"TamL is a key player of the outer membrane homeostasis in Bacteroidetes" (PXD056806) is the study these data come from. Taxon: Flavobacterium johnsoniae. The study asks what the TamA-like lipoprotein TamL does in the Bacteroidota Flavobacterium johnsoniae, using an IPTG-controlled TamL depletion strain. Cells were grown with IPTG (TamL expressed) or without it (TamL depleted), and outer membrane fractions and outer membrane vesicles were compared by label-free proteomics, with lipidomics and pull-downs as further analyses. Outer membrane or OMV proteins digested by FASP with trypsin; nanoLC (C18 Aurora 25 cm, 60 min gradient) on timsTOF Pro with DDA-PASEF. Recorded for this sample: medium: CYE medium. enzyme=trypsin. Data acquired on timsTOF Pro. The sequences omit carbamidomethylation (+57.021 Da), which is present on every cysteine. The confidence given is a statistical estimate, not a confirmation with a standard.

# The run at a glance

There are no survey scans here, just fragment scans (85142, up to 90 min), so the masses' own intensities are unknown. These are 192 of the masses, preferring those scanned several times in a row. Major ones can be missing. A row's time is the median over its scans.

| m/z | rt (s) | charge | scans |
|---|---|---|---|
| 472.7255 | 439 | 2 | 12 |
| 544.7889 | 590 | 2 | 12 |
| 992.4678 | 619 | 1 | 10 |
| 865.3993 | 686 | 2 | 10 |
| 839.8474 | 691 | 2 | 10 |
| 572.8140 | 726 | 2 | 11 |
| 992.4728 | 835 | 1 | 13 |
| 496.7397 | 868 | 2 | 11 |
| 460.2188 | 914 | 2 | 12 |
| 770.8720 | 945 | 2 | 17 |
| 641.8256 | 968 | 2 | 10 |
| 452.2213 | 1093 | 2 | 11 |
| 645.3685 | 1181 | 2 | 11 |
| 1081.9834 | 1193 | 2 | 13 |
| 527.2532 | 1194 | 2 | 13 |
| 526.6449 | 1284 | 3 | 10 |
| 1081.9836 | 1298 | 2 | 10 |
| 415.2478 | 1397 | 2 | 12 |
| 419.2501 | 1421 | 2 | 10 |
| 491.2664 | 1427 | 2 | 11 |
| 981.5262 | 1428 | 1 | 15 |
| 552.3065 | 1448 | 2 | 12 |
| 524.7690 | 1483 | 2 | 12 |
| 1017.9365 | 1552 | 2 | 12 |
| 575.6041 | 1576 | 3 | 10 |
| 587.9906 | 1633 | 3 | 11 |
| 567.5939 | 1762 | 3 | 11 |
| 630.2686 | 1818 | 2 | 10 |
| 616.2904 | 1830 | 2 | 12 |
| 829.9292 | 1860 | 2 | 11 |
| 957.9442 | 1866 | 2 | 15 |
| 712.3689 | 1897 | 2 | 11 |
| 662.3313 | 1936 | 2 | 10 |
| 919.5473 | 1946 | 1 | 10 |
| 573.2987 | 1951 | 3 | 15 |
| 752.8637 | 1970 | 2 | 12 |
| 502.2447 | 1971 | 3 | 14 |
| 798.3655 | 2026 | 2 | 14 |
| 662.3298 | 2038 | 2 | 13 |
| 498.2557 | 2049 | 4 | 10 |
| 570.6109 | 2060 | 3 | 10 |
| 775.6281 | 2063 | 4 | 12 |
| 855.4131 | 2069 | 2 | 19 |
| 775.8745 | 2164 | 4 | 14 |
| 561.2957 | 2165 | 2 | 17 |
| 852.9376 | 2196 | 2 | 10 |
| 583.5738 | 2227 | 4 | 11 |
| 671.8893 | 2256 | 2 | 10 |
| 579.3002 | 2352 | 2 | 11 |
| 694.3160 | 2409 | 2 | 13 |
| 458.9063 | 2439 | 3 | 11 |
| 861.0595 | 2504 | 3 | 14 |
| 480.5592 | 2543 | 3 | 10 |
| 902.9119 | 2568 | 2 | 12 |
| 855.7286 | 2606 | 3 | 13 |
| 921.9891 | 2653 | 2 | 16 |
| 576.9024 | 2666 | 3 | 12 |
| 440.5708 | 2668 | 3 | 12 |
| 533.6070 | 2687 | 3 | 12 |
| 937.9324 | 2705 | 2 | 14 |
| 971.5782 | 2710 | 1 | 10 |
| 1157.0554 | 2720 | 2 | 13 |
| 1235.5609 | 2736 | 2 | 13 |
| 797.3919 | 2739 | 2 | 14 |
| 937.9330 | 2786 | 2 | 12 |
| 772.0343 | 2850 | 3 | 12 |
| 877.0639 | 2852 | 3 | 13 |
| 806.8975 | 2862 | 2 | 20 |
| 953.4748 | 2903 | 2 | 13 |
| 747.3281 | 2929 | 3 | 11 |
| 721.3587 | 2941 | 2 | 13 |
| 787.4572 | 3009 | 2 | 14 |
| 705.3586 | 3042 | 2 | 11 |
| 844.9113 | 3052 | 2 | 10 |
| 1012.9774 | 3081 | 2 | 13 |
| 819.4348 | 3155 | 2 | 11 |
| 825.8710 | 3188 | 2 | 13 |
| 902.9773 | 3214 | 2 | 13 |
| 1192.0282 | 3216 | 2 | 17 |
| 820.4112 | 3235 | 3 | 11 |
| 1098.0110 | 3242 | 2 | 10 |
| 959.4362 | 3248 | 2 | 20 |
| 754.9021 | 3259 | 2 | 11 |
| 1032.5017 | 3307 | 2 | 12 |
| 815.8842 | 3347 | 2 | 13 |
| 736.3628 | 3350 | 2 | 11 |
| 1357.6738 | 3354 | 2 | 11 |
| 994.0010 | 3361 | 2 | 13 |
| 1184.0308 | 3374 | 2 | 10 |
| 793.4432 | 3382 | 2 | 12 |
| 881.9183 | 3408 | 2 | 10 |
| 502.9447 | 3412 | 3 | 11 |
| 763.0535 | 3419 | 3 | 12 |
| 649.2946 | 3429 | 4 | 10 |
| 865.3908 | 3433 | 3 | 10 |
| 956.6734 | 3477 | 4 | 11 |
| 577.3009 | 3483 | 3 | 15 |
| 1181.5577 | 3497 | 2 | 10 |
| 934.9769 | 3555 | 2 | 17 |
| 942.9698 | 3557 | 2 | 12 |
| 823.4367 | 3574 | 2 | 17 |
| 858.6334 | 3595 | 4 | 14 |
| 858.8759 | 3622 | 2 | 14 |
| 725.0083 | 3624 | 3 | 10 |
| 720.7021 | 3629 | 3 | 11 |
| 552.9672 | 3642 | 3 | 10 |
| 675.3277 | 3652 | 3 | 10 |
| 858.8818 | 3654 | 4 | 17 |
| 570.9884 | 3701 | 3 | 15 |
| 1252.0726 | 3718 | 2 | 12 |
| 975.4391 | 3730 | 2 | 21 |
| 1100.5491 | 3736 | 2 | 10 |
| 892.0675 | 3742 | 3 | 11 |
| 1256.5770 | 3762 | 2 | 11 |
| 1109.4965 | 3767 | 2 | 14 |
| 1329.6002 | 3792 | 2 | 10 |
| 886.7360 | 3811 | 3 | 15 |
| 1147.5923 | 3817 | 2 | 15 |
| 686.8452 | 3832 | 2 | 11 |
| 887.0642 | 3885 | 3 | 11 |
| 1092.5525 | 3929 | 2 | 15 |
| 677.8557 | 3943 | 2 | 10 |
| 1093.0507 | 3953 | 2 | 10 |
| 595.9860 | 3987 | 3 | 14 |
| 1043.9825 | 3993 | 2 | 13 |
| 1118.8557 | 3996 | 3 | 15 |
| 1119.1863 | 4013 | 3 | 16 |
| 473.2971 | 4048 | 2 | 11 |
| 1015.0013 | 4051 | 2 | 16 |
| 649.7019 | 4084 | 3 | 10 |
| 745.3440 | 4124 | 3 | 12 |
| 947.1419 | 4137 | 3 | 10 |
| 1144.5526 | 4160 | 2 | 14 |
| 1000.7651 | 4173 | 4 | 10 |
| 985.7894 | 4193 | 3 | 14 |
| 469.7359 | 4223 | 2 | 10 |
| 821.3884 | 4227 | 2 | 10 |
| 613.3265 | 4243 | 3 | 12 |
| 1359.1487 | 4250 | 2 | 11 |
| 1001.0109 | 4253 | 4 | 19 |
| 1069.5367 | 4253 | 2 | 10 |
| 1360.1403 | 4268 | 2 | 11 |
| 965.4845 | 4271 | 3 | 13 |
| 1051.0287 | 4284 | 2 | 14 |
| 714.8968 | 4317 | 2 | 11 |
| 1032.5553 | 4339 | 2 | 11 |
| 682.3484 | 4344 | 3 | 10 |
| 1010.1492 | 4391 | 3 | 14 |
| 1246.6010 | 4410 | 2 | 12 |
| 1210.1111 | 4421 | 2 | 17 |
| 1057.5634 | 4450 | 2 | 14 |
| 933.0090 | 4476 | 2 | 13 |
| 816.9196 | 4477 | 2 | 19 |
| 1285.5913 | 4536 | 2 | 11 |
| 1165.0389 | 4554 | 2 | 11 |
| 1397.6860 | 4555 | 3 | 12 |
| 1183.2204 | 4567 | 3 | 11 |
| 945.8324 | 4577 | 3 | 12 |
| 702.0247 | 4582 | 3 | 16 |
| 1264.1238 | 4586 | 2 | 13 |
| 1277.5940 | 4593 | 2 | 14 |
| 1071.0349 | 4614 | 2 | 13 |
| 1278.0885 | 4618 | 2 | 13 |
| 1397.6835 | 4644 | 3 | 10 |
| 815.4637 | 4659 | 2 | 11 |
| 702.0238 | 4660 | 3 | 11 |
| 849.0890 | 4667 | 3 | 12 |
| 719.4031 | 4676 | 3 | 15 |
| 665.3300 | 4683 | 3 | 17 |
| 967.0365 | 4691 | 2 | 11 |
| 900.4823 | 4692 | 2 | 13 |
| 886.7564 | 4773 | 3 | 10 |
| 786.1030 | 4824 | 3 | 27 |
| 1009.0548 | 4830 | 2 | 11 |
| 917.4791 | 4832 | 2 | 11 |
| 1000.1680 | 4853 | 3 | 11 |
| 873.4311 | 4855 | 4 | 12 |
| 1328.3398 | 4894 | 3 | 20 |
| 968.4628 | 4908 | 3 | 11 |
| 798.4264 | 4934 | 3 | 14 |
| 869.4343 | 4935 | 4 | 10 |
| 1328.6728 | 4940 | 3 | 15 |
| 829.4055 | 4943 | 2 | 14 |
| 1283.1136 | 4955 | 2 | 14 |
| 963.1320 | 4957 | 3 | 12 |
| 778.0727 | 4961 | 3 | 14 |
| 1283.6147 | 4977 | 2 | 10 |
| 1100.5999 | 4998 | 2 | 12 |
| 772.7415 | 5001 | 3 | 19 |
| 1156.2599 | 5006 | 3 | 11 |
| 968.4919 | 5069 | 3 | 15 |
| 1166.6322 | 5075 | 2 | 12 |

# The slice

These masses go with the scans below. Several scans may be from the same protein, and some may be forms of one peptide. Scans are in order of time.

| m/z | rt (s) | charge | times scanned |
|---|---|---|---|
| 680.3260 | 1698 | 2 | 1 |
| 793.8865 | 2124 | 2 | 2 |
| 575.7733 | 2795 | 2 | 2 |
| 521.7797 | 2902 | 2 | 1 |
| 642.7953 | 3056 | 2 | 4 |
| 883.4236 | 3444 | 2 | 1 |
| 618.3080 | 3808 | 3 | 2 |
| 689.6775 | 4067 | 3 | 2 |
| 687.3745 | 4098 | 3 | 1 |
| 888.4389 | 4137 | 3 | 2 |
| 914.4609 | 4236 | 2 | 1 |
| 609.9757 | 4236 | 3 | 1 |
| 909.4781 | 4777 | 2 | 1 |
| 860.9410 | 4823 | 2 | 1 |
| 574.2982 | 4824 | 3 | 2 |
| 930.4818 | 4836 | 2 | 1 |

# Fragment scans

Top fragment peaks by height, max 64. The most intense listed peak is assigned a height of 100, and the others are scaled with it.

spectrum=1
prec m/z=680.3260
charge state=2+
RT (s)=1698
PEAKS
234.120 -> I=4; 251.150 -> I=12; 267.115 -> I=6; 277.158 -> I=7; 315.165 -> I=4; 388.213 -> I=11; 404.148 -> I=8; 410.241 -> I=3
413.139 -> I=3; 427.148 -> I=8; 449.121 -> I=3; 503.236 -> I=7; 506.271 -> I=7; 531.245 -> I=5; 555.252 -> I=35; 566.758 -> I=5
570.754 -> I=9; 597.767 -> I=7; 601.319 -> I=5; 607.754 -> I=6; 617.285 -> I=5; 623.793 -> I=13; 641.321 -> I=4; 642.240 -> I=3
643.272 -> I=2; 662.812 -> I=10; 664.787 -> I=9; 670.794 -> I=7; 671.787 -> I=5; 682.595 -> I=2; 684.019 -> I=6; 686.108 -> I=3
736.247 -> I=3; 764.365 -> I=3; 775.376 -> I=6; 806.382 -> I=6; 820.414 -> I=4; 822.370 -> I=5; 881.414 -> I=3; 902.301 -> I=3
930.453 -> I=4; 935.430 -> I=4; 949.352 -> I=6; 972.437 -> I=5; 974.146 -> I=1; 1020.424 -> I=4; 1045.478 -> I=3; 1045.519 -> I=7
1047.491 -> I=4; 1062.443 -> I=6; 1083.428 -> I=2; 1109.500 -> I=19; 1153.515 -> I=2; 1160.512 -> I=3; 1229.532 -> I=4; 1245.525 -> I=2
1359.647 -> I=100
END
Match: IHHDTASEFFR
Match probability: 0.90
Marked peaks:
mz,ion
972.437,y8
1109.500,y9 +H
555.252,y9++
623.793,y10++ +H
251.150,b2 +IH
388.213,b3 +H
503.236,b4 +D
1229.532,y10-NH3
1359.647,p

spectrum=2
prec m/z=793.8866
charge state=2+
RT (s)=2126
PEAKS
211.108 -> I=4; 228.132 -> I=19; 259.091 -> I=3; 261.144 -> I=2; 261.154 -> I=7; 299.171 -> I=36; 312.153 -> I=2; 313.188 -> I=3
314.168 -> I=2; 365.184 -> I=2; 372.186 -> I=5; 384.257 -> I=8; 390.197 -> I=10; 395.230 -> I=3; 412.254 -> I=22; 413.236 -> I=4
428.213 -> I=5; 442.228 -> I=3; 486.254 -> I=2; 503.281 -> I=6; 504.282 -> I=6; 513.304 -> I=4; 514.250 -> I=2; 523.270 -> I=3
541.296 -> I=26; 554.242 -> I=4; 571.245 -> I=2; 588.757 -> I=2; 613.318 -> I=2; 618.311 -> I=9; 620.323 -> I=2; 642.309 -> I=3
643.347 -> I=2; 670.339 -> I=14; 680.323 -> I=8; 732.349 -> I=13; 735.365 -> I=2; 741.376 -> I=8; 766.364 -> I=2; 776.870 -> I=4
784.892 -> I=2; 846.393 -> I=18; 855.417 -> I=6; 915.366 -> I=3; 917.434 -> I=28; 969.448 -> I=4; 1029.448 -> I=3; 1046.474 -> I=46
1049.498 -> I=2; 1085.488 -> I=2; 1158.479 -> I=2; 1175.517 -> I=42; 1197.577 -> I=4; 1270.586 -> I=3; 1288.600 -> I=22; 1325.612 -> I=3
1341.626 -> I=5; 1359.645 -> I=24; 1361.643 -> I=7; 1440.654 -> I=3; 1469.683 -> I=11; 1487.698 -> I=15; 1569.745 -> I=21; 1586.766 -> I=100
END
Match: VQALEEANNDLENK
Match probability: 0.99
Marked peaks:
mz,ion
261.154,y2 +NK
390.197,y3 +E
503.281,y4 +L
618.311,y5 +D
732.349,y6 +N
846.393,y7 +N
917.434,y8 +A
1046.474,y9 +E
1175.517,y10 +E
1288.600,y11 +L
1359.645,y12 +A
680.323,y12++
1487.698,y13 +Q
228.132,b2 +VQ
299.171,b3 +A
412.254,b4 +L
541.296,b5 +E
670.339,b6 +E
741.376,b7 +A
855.417,b8 +N
1197.577,b11 +NDL
1440.654,b13 +EN
372.186,y3-H2O
486.254,y4-NH3
1029.448,y9-NH3
1158.479,y10-NH3
1270.586,y11-H2O
1341.626,y12-H2O
1469.683,y13-H2O
211.108,b2-NH3
395.230,b4-NH3
384.257,a4
513.304,a5
1586.766,p
259.091,internal-EE
313.188,internal-QAL
314.168,internal-ALE
442.228,internal-QALE

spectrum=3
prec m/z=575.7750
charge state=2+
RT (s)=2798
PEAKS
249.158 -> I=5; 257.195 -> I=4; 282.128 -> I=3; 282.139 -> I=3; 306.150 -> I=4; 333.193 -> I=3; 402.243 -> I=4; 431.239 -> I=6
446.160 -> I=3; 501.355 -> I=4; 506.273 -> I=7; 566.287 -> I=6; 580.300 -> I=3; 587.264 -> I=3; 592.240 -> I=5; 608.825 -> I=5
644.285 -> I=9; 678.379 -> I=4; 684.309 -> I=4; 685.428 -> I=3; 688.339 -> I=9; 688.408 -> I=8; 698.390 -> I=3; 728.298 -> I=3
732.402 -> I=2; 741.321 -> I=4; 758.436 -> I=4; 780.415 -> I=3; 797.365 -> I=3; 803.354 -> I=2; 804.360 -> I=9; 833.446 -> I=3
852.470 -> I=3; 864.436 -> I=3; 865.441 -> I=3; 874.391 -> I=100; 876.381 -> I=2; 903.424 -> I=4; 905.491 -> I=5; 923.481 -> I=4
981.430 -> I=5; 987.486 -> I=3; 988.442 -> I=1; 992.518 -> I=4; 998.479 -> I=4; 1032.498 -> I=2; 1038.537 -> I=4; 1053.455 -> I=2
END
Match: YLADEEPWK
Match probability: 0.99
Marked peaks:
mz,ion
333.193,y2 +WK
688.339,y5 +EEP
803.354,y6 +D
874.391,y7 +A
987.486,y8 +L
249.158,a2

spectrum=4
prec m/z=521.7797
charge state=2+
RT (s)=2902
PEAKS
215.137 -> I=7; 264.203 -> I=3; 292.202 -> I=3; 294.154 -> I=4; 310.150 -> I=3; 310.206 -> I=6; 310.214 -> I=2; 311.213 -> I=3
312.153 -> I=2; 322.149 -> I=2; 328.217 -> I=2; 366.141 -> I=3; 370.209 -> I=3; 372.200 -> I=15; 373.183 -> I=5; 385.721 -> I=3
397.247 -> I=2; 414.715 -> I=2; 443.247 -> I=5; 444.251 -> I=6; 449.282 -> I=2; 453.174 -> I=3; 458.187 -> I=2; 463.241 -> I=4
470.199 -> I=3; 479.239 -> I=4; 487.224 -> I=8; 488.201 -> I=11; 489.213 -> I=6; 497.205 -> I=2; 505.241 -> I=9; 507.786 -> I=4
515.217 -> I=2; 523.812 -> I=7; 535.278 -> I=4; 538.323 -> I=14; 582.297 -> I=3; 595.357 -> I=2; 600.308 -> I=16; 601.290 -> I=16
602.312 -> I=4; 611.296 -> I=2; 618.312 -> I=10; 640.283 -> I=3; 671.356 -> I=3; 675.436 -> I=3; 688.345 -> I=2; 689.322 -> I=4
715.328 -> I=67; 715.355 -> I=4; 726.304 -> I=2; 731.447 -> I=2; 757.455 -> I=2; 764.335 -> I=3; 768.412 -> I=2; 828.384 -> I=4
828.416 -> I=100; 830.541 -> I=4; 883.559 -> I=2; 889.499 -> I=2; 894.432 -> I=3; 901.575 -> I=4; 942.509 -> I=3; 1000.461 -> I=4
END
Match: TLLDIDNT[Dehydrated]R
Match probability: 0.85
Other contenders: none of these 0.15
Marked peaks:
mz,ion
372.200,y3 +NT[Dehydrated]R
487.224,y4 +D
600.308,y5 +I
715.328,y6 +D
828.416,y7 +L
414.715,y7++
215.137,b2 +TL
328.217,b3 +L
443.247,b4 +D
671.356,b6 +ID
470.199,y4-NH3
582.297,y5-H2O
310.214,b3-H2O
538.323,b5-H2O
458.187,internal-DIDN

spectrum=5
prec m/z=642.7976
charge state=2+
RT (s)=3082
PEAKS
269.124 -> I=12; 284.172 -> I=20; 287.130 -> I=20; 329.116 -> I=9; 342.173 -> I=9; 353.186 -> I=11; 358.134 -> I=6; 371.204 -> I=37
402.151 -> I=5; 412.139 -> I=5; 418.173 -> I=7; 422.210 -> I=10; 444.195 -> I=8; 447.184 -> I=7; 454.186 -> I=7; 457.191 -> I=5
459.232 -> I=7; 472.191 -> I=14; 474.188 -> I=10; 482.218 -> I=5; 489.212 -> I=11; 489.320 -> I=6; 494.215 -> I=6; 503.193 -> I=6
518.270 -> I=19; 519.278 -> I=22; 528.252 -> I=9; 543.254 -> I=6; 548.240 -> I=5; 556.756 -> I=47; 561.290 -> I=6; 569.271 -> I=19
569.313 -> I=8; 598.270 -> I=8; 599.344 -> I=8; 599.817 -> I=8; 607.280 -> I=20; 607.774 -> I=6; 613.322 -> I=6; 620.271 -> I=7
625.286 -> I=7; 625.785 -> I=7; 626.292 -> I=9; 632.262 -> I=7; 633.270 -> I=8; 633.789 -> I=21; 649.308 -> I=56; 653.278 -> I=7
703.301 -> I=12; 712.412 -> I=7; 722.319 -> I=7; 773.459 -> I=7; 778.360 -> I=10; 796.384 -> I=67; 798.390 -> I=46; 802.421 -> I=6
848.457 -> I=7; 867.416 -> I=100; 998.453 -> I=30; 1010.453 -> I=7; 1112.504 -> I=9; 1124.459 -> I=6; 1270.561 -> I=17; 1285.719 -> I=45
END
Match: ATNMAFMFSHK
Match probability: 0.99
Marked peaks:
mz,ion
284.172,y2 +HK
371.204,y3 +S
518.270,y4 +F
649.308,y5 +M
796.384,y6 +F
867.416,y7 +A
998.453,y8 +M
1112.504,y9 +N
556.756,y9++
607.280,y10++ +T
287.130,b3 +ATN
418.173,b4 +M
489.212,b5 +A
778.360,y6-H2O
548.240,y9-NH3++
598.270,y10-H2O++
269.124,b3-H2O
472.191,b5-NH3
633.789,p-H2O++

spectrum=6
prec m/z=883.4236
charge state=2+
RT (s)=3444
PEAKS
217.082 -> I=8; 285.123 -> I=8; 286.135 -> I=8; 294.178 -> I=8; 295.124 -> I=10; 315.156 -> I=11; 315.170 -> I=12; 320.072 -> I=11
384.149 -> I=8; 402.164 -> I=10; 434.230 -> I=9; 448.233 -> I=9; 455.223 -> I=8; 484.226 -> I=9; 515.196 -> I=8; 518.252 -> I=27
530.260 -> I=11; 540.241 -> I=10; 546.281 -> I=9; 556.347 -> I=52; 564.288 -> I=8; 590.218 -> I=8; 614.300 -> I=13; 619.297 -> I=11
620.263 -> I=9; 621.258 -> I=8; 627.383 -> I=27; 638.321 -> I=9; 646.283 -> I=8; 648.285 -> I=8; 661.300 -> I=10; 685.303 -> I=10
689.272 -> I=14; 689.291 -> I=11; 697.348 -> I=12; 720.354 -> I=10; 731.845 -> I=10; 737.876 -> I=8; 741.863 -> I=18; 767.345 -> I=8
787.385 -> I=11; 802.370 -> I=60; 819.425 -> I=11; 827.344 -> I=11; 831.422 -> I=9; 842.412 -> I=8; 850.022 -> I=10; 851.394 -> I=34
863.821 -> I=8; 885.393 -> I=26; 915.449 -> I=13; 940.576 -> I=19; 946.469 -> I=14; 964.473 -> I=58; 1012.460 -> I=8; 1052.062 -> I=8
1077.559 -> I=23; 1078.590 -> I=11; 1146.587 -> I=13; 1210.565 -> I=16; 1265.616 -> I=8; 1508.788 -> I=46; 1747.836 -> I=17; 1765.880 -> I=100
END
Match: GVESQGMILMTTNAEGK
Match probability: 0.99
Marked peaks:
mz,ion
518.252,y5
619.297,y6 +T
720.354,y7 +T
851.394,y8 +M
964.473,y9 +L
1077.559,y10 +I
1265.616,y12 +GM
697.348,y13++ +Q
286.135,b3 +GVE
689.291,b7
802.370,b8 +I
915.449,b9 +L
315.170,y3-H2O
946.469,y9-H2O
731.845,y14-H2O++
540.241,b6-H2O
Likely interfering peptide: AGEPVEDELAQAPALQK (2+), giving y5 556.347, y6 627.383, b8 827.344, y14 1508.788

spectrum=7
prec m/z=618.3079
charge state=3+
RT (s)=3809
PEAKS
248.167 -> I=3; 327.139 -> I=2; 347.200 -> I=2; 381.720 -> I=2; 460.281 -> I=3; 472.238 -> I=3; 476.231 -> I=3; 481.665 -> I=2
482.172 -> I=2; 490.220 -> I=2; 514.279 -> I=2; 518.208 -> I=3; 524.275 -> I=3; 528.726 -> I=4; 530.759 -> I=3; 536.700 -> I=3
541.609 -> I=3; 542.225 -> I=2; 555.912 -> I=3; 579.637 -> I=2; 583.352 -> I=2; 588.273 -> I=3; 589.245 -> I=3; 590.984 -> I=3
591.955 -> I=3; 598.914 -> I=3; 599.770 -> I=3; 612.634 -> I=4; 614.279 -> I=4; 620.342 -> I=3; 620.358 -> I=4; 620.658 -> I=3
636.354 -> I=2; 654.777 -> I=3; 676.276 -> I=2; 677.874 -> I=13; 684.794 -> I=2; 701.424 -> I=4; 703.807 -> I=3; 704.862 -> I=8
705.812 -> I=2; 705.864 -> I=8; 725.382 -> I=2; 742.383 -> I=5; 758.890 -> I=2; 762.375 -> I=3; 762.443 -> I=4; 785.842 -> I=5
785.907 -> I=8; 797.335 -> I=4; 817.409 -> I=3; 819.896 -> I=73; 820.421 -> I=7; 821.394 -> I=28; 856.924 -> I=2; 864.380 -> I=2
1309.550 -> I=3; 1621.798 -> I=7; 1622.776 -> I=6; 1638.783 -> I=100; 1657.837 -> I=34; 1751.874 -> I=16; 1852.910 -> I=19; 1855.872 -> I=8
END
Match: TLN[Deamidated]DMRQEYEQLIAK
Match probability: 0.55
Other contenders: none of these 0.45
Marked peaks:
mz,ion
701.424,y6
704.862,y11++
762.375,y12++ +D
1638.783,y13 +N[Deamidated]
819.896,y13++
1751.874,y14 +L
612.634,p-NH3+++
1852.910,p

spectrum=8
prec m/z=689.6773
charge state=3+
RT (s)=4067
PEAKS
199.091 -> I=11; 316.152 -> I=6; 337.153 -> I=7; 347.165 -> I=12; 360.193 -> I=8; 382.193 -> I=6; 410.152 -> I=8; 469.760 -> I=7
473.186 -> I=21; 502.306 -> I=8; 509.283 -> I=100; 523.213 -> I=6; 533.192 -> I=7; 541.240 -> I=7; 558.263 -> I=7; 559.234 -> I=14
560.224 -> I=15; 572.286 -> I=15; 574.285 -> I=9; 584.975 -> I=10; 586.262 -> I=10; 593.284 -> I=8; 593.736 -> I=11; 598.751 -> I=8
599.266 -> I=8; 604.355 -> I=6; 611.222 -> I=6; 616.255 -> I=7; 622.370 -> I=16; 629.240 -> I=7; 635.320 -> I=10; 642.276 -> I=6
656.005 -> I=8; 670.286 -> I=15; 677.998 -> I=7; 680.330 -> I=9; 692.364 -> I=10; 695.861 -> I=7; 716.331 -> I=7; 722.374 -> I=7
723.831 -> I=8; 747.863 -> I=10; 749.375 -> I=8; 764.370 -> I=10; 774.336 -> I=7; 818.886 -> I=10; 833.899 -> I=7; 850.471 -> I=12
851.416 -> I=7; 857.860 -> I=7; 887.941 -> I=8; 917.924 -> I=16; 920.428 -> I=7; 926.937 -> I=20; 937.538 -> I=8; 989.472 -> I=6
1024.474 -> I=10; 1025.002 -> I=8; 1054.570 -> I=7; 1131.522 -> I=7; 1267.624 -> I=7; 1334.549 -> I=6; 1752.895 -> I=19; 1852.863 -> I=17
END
Match: TLGWNDISENSDLIPAGHK
Match probability: 0.90
Marked peaks:
mz,ion
509.283,y5
622.370,y6 +I
850.471,y8 +DL
1267.624,y12
1852.863,y17
926.937,y17++
572.286,b5
917.924,y17-H2O++
670.286,b6-NH3
316.152,internal-DIS

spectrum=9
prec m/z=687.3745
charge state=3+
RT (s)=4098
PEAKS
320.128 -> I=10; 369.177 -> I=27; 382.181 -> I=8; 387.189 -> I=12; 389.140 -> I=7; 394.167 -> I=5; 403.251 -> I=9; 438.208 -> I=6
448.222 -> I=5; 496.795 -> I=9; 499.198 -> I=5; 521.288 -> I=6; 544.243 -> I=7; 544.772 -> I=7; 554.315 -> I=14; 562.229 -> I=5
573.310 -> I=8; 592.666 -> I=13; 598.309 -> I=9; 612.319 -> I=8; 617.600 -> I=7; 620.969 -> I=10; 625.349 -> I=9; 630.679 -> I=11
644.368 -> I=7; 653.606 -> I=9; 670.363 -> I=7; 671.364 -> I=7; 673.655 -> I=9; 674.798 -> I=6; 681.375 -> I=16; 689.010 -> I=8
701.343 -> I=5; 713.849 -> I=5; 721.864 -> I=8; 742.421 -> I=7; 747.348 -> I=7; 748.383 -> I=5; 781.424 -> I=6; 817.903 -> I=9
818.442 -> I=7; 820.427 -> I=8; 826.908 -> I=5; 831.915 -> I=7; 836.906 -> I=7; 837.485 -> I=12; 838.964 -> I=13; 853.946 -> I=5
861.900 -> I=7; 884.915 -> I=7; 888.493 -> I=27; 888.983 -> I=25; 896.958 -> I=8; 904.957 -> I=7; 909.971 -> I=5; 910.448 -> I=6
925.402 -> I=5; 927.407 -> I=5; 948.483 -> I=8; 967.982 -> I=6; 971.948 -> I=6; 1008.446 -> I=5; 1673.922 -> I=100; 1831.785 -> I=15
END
Match: EGVTPQEVIDKYDGIIRK
Match probability: 0.60
Other contenders: none of these 0.40
Marked peaks:
mz,ion
496.795,y8++
554.315,y9++ +D
1673.922,y14
625.349,y16+++ +VT
387.189,b4
369.177,b4-H2O
948.483,b17-H2O++
681.375,p-H2O+++

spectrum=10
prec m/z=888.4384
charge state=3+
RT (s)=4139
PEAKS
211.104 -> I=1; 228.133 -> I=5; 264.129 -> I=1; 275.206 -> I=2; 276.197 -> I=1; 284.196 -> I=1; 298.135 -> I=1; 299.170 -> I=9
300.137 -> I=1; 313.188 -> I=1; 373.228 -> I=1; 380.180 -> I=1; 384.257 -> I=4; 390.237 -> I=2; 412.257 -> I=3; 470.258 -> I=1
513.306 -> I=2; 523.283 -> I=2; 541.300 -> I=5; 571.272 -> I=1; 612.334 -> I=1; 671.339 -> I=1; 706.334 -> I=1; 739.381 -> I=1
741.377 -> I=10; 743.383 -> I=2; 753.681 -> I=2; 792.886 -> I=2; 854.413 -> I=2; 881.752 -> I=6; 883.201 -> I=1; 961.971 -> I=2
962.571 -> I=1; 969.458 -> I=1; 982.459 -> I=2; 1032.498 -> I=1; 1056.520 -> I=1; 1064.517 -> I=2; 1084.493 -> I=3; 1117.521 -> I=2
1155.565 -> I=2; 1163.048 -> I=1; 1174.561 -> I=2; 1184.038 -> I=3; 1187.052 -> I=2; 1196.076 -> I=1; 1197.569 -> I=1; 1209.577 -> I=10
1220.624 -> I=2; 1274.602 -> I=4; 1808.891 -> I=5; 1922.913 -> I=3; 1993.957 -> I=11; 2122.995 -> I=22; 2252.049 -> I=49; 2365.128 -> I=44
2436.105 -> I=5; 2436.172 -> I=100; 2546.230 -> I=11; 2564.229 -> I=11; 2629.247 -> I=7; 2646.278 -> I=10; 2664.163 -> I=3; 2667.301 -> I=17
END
Compared with scan 2, this peptide measures about 1076.53 Da heavier. Recurring here: that scan's b2, b3, b4, b5, b7 and b11. Shifted by that mass: scan 2's y6 to 1808.891 (y14 here), y7 to 1922.913 (y15 here), y8 to 1993.957 (y16 here), y9 to 2122.995 (y17 here), y10 to 2252.049 (y18 here).
Match: VQALEEANNDLENKIQDWYDKK
Match probability: 0.99
Marked peaks:
mz,ion
275.206,y2 +KK
390.237,y3 +D
739.381,y5 +WY
854.413,y6 +D
982.459,y7 +Q
612.334,y9++ +KI
1808.891,y14
1922.913,y15 +N
961.971,y15++
1993.957,y16 +A
2122.995,y17 +E
2252.049,y18 +E
2365.128,y19 +L
2436.172,y20 +A
2564.229,y21 +Q
228.133,b2 +VQ
299.170,b3 +A
412.257,b4 +L
541.300,b5 +E
741.377,b7 +EA
969.458,b9 +NN
1084.493,b10 +D
1197.569,b11 +L
1117.521,y18-H2O++
1174.561,y19-NH3++
1209.577,y20-H2O++
2546.230,y21-H2O
211.104,b2-NH3
523.283,b5-H2O
513.306,a5
313.188,internal-QAL

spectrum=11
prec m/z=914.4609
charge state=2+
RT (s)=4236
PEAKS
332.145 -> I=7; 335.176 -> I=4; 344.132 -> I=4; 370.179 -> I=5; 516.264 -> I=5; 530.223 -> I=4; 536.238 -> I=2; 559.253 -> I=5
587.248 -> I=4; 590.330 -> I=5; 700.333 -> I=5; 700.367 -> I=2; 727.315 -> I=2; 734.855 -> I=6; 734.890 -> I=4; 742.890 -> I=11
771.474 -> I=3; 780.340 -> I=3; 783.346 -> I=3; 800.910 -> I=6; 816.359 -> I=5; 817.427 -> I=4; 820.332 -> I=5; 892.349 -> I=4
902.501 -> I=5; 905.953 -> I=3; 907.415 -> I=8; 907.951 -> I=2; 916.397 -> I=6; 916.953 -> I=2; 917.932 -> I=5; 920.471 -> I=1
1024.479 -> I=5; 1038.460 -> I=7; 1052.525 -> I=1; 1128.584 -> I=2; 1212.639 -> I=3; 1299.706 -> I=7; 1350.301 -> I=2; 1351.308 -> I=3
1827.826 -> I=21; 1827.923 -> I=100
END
Match: DLDWGIDVPVEGAEGKK
Match probability: 0.90
Marked peaks:
mz,ion
817.427,y8
1128.584,y11 +DVP
742.890,y14++ +WGI
530.223,b4
587.248,b5 +G
700.333,b6 +I
700.367,y7-H2O
559.253,a5
905.953,p-NH3++

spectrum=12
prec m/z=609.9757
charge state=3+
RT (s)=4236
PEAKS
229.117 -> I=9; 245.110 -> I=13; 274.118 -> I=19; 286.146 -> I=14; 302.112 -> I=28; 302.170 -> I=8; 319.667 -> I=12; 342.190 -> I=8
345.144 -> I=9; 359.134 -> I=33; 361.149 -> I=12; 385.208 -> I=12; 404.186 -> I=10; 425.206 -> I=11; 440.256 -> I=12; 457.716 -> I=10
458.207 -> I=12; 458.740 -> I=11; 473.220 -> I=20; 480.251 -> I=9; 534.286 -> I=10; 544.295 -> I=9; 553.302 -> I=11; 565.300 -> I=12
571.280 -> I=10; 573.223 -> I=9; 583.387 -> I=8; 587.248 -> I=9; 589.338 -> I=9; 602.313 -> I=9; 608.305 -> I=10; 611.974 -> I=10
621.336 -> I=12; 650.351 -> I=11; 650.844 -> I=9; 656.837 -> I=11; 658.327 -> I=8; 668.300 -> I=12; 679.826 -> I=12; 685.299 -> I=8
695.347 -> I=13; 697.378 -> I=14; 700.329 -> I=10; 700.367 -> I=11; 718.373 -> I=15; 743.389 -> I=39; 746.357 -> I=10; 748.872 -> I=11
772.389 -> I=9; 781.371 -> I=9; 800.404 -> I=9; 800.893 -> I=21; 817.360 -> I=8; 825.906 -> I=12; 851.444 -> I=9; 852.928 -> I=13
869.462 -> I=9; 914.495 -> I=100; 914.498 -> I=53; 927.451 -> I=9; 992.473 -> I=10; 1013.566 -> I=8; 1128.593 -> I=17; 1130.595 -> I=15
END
The same neutral mass as scan 11, in a different charge state and at about the same time. Recurring here: scan 11's b5, b6 and y11.
Match: DLDWGIDVPVEGAEGKK
Match probability: 0.90
Marked peaks:
mz,ion
589.338,y6
718.373,y7 +E
914.495,y9 +PV
1013.566,y10 +V
1128.593,y11 +D
621.336,y12++ +I
800.404,y15++ +DWG
229.117,b2 +DL
587.248,b5 +DWG
700.329,b6 +I
700.367,y7-H2O
359.134,internal-DWG
385.208,internal-GIDV

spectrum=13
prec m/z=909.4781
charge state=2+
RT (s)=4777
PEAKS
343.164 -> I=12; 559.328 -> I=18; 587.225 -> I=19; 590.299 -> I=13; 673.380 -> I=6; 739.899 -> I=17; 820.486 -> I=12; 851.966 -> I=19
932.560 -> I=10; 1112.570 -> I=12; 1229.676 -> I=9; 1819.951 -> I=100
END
Match: DNIVFHCIIFPAMLK
Match probability: 0.90
Marked peaks:
mz,ion
559.328,y5
932.560,y8 +IIF
1229.676,y10 +HC
851.966,y14++
343.164,b3 +DNI
1112.570,b9

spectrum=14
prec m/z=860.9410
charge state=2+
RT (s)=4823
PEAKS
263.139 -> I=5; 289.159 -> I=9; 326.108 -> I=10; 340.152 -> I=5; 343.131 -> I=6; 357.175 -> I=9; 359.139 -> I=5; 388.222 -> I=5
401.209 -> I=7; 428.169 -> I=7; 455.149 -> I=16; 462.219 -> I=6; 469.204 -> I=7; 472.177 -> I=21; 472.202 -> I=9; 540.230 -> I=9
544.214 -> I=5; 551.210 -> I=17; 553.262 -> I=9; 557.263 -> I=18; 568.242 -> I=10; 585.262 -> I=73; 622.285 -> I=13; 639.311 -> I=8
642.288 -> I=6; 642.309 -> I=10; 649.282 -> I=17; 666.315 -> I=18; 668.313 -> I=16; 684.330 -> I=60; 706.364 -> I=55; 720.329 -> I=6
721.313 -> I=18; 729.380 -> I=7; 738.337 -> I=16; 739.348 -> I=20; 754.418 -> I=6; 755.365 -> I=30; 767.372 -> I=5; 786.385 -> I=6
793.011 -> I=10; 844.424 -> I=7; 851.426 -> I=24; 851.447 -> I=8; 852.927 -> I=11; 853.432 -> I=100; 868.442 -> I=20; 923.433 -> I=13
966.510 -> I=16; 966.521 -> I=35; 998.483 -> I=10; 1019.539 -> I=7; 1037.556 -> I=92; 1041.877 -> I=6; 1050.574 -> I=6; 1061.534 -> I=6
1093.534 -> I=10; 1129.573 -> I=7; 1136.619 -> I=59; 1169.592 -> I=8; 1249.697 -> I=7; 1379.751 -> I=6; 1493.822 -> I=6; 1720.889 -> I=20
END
Match: NNNELVAIFGNFVNR
Match probability: 0.99
Marked peaks:
mz,ion
289.159,y2 +NR
706.364,y6
853.432,y7 +F
966.521,y8 +I
1037.556,y9 +A
1136.619,y10 +V
1249.697,y11 +L
343.131,b3 +NNN
472.177,b4 +E
585.262,b5 +L
684.330,b6 +V
755.365,b7 +A
868.442,b8 +I
326.108,b3-NH3
455.149,b4-NH3
568.242,b5-NH3
666.315,b6-H2O
738.337,b7-NH3
851.426,b8-NH3
998.483,b9-NH3
557.263,a5
357.175,internal-NEL

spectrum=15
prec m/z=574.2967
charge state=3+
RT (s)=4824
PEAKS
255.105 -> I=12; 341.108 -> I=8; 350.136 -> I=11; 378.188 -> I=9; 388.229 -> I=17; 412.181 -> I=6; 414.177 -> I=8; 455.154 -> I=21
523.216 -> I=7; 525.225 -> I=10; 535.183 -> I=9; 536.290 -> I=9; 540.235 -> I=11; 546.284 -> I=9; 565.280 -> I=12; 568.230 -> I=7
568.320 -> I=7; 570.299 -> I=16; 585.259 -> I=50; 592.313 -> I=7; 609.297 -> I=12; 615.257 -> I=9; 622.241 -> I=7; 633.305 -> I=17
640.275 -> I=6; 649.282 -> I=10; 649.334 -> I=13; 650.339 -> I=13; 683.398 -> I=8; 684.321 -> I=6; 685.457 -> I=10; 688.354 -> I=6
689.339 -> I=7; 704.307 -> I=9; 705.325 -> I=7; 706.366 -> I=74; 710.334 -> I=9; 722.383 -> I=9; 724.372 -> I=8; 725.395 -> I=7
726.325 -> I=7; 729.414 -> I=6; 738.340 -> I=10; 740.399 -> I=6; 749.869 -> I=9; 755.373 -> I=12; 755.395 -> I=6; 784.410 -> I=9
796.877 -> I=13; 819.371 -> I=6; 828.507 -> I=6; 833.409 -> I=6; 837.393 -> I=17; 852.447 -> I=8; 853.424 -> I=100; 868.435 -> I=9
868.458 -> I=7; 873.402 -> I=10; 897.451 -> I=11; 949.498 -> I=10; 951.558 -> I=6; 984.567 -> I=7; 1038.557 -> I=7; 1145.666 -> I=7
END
Same neutral mass as scan 14, in a different charge state and at about the same time. Shared peaks include that scan's b5, b6, b7, b8, y6 and y7.
Match: NNNELVAIFGNFVNR
Match probability: 0.99
Marked peaks:
mz,ion
388.229,y3 +VNR
649.334,y5 +NF
706.366,y6 +G
853.424,y7 +F
585.259,b5
684.321,b6 +V
755.373,b7 +A
868.458,b8 +I
689.339,y6-NH3
949.498,y8-NH3
455.154,b4-NH3
568.230,b5-NH3
738.340,b7-NH3

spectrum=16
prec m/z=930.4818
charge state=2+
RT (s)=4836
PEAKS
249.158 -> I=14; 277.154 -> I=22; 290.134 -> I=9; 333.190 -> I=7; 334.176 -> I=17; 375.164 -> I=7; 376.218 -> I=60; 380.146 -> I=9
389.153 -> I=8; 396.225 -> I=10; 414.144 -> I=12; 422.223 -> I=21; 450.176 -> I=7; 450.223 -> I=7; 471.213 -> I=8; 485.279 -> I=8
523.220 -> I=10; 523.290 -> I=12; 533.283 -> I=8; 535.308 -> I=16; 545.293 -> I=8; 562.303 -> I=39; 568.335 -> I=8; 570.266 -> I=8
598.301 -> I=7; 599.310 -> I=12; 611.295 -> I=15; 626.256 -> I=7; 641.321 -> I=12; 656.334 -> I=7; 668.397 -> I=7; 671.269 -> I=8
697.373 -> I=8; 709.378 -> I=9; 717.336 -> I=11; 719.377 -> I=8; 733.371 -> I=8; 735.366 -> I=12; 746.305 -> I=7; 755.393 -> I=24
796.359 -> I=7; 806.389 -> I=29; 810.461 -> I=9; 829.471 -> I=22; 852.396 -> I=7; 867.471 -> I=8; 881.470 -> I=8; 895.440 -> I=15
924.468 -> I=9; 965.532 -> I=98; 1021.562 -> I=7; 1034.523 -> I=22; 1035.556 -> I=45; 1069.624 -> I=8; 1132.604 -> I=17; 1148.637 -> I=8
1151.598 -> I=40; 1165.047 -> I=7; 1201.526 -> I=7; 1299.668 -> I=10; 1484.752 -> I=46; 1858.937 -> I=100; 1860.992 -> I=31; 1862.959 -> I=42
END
Match: LYVWFDAPIGYISSTK
Match probability: 0.99
Marked peaks:
mz,ion
422.223,y4
535.308,y5 +I
755.393,y7 +GY
965.532,y9 +PI
1151.598,y11 +DA
1484.752,y13 +WF
277.154,b2 +LY
376.218,b3 +V
562.303,b4 +W
709.378,b5 +F
895.440,b7 +DA
641.321,y12-NH3++
806.389,b6-H2O
249.158,a2
334.176,internal-IGY

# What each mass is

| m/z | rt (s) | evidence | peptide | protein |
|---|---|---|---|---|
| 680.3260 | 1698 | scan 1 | IHHDTASEFFR | metG |
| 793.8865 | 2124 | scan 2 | VQALEEANNDLENK | KRT9 of Homo sapiens (or a close relative), a contaminant |
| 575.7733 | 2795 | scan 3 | YLADEEPWK | metG |
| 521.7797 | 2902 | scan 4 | TLLDIDNT[Dehydrated]R | KRT9 of Homo sapiens (or a close relative), a contaminant |
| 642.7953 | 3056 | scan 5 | ATNMAFMFSHK | Hemoglobin (A0A1M5UBQ5) (or a close relative) |
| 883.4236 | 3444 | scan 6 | GVESQGMILMTTNAEGK | metG |
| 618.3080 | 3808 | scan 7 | TLN[Deamidated]DMRQEYEQLIAK (uncertain) | KRT9 of Homo sapiens (or a close relative), a contaminant, if the peptide is right |
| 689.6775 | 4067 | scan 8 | TLGWNDISENSDLIPAGHK | metG |
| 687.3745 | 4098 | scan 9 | EGVTPQEVIDKYDGIIRK (uncertain) | metG, if the peptide is right |
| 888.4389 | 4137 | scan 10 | VQALEEANNDLENKIQDWYDKK | KRT9 of Homo sapiens (or a close relative), a contaminant |
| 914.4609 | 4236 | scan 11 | DLDWGIDVPVEGAEGKK | metG |
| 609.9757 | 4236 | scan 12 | DLDWGIDVPVEGAEGKK | metG |
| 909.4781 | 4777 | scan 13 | DNIVFHCIIFPAMLK | metG |
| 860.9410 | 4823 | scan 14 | NNNELVAIFGNFVNR | metG |
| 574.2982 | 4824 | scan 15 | NNNELVAIFGNFVNR | metG |
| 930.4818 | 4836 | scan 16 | LYVWFDAPIGYISSTK | metG |

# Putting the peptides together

- Scans 1, 3, 6, 8, 11, 12, 13, 14, 15 and 16: 8 peptides of Methionine--tRNA ligase (metG, A5FLM7). These scans cover residues 103-113, 239-271, 299-313, 386-400, 463-471, 544-562 and 678-694 of its 711 residues. Scan 9 may belong here too.
- Scans 2, 4 and 10: 3 peptides of Keratin, type I cytoskeletal 9 (KRT9, P35527, Homo sapiens), a common contaminant. These scans cover residues 171-192 and 225-233 of its 623 residues. Scan 7 may belong here too.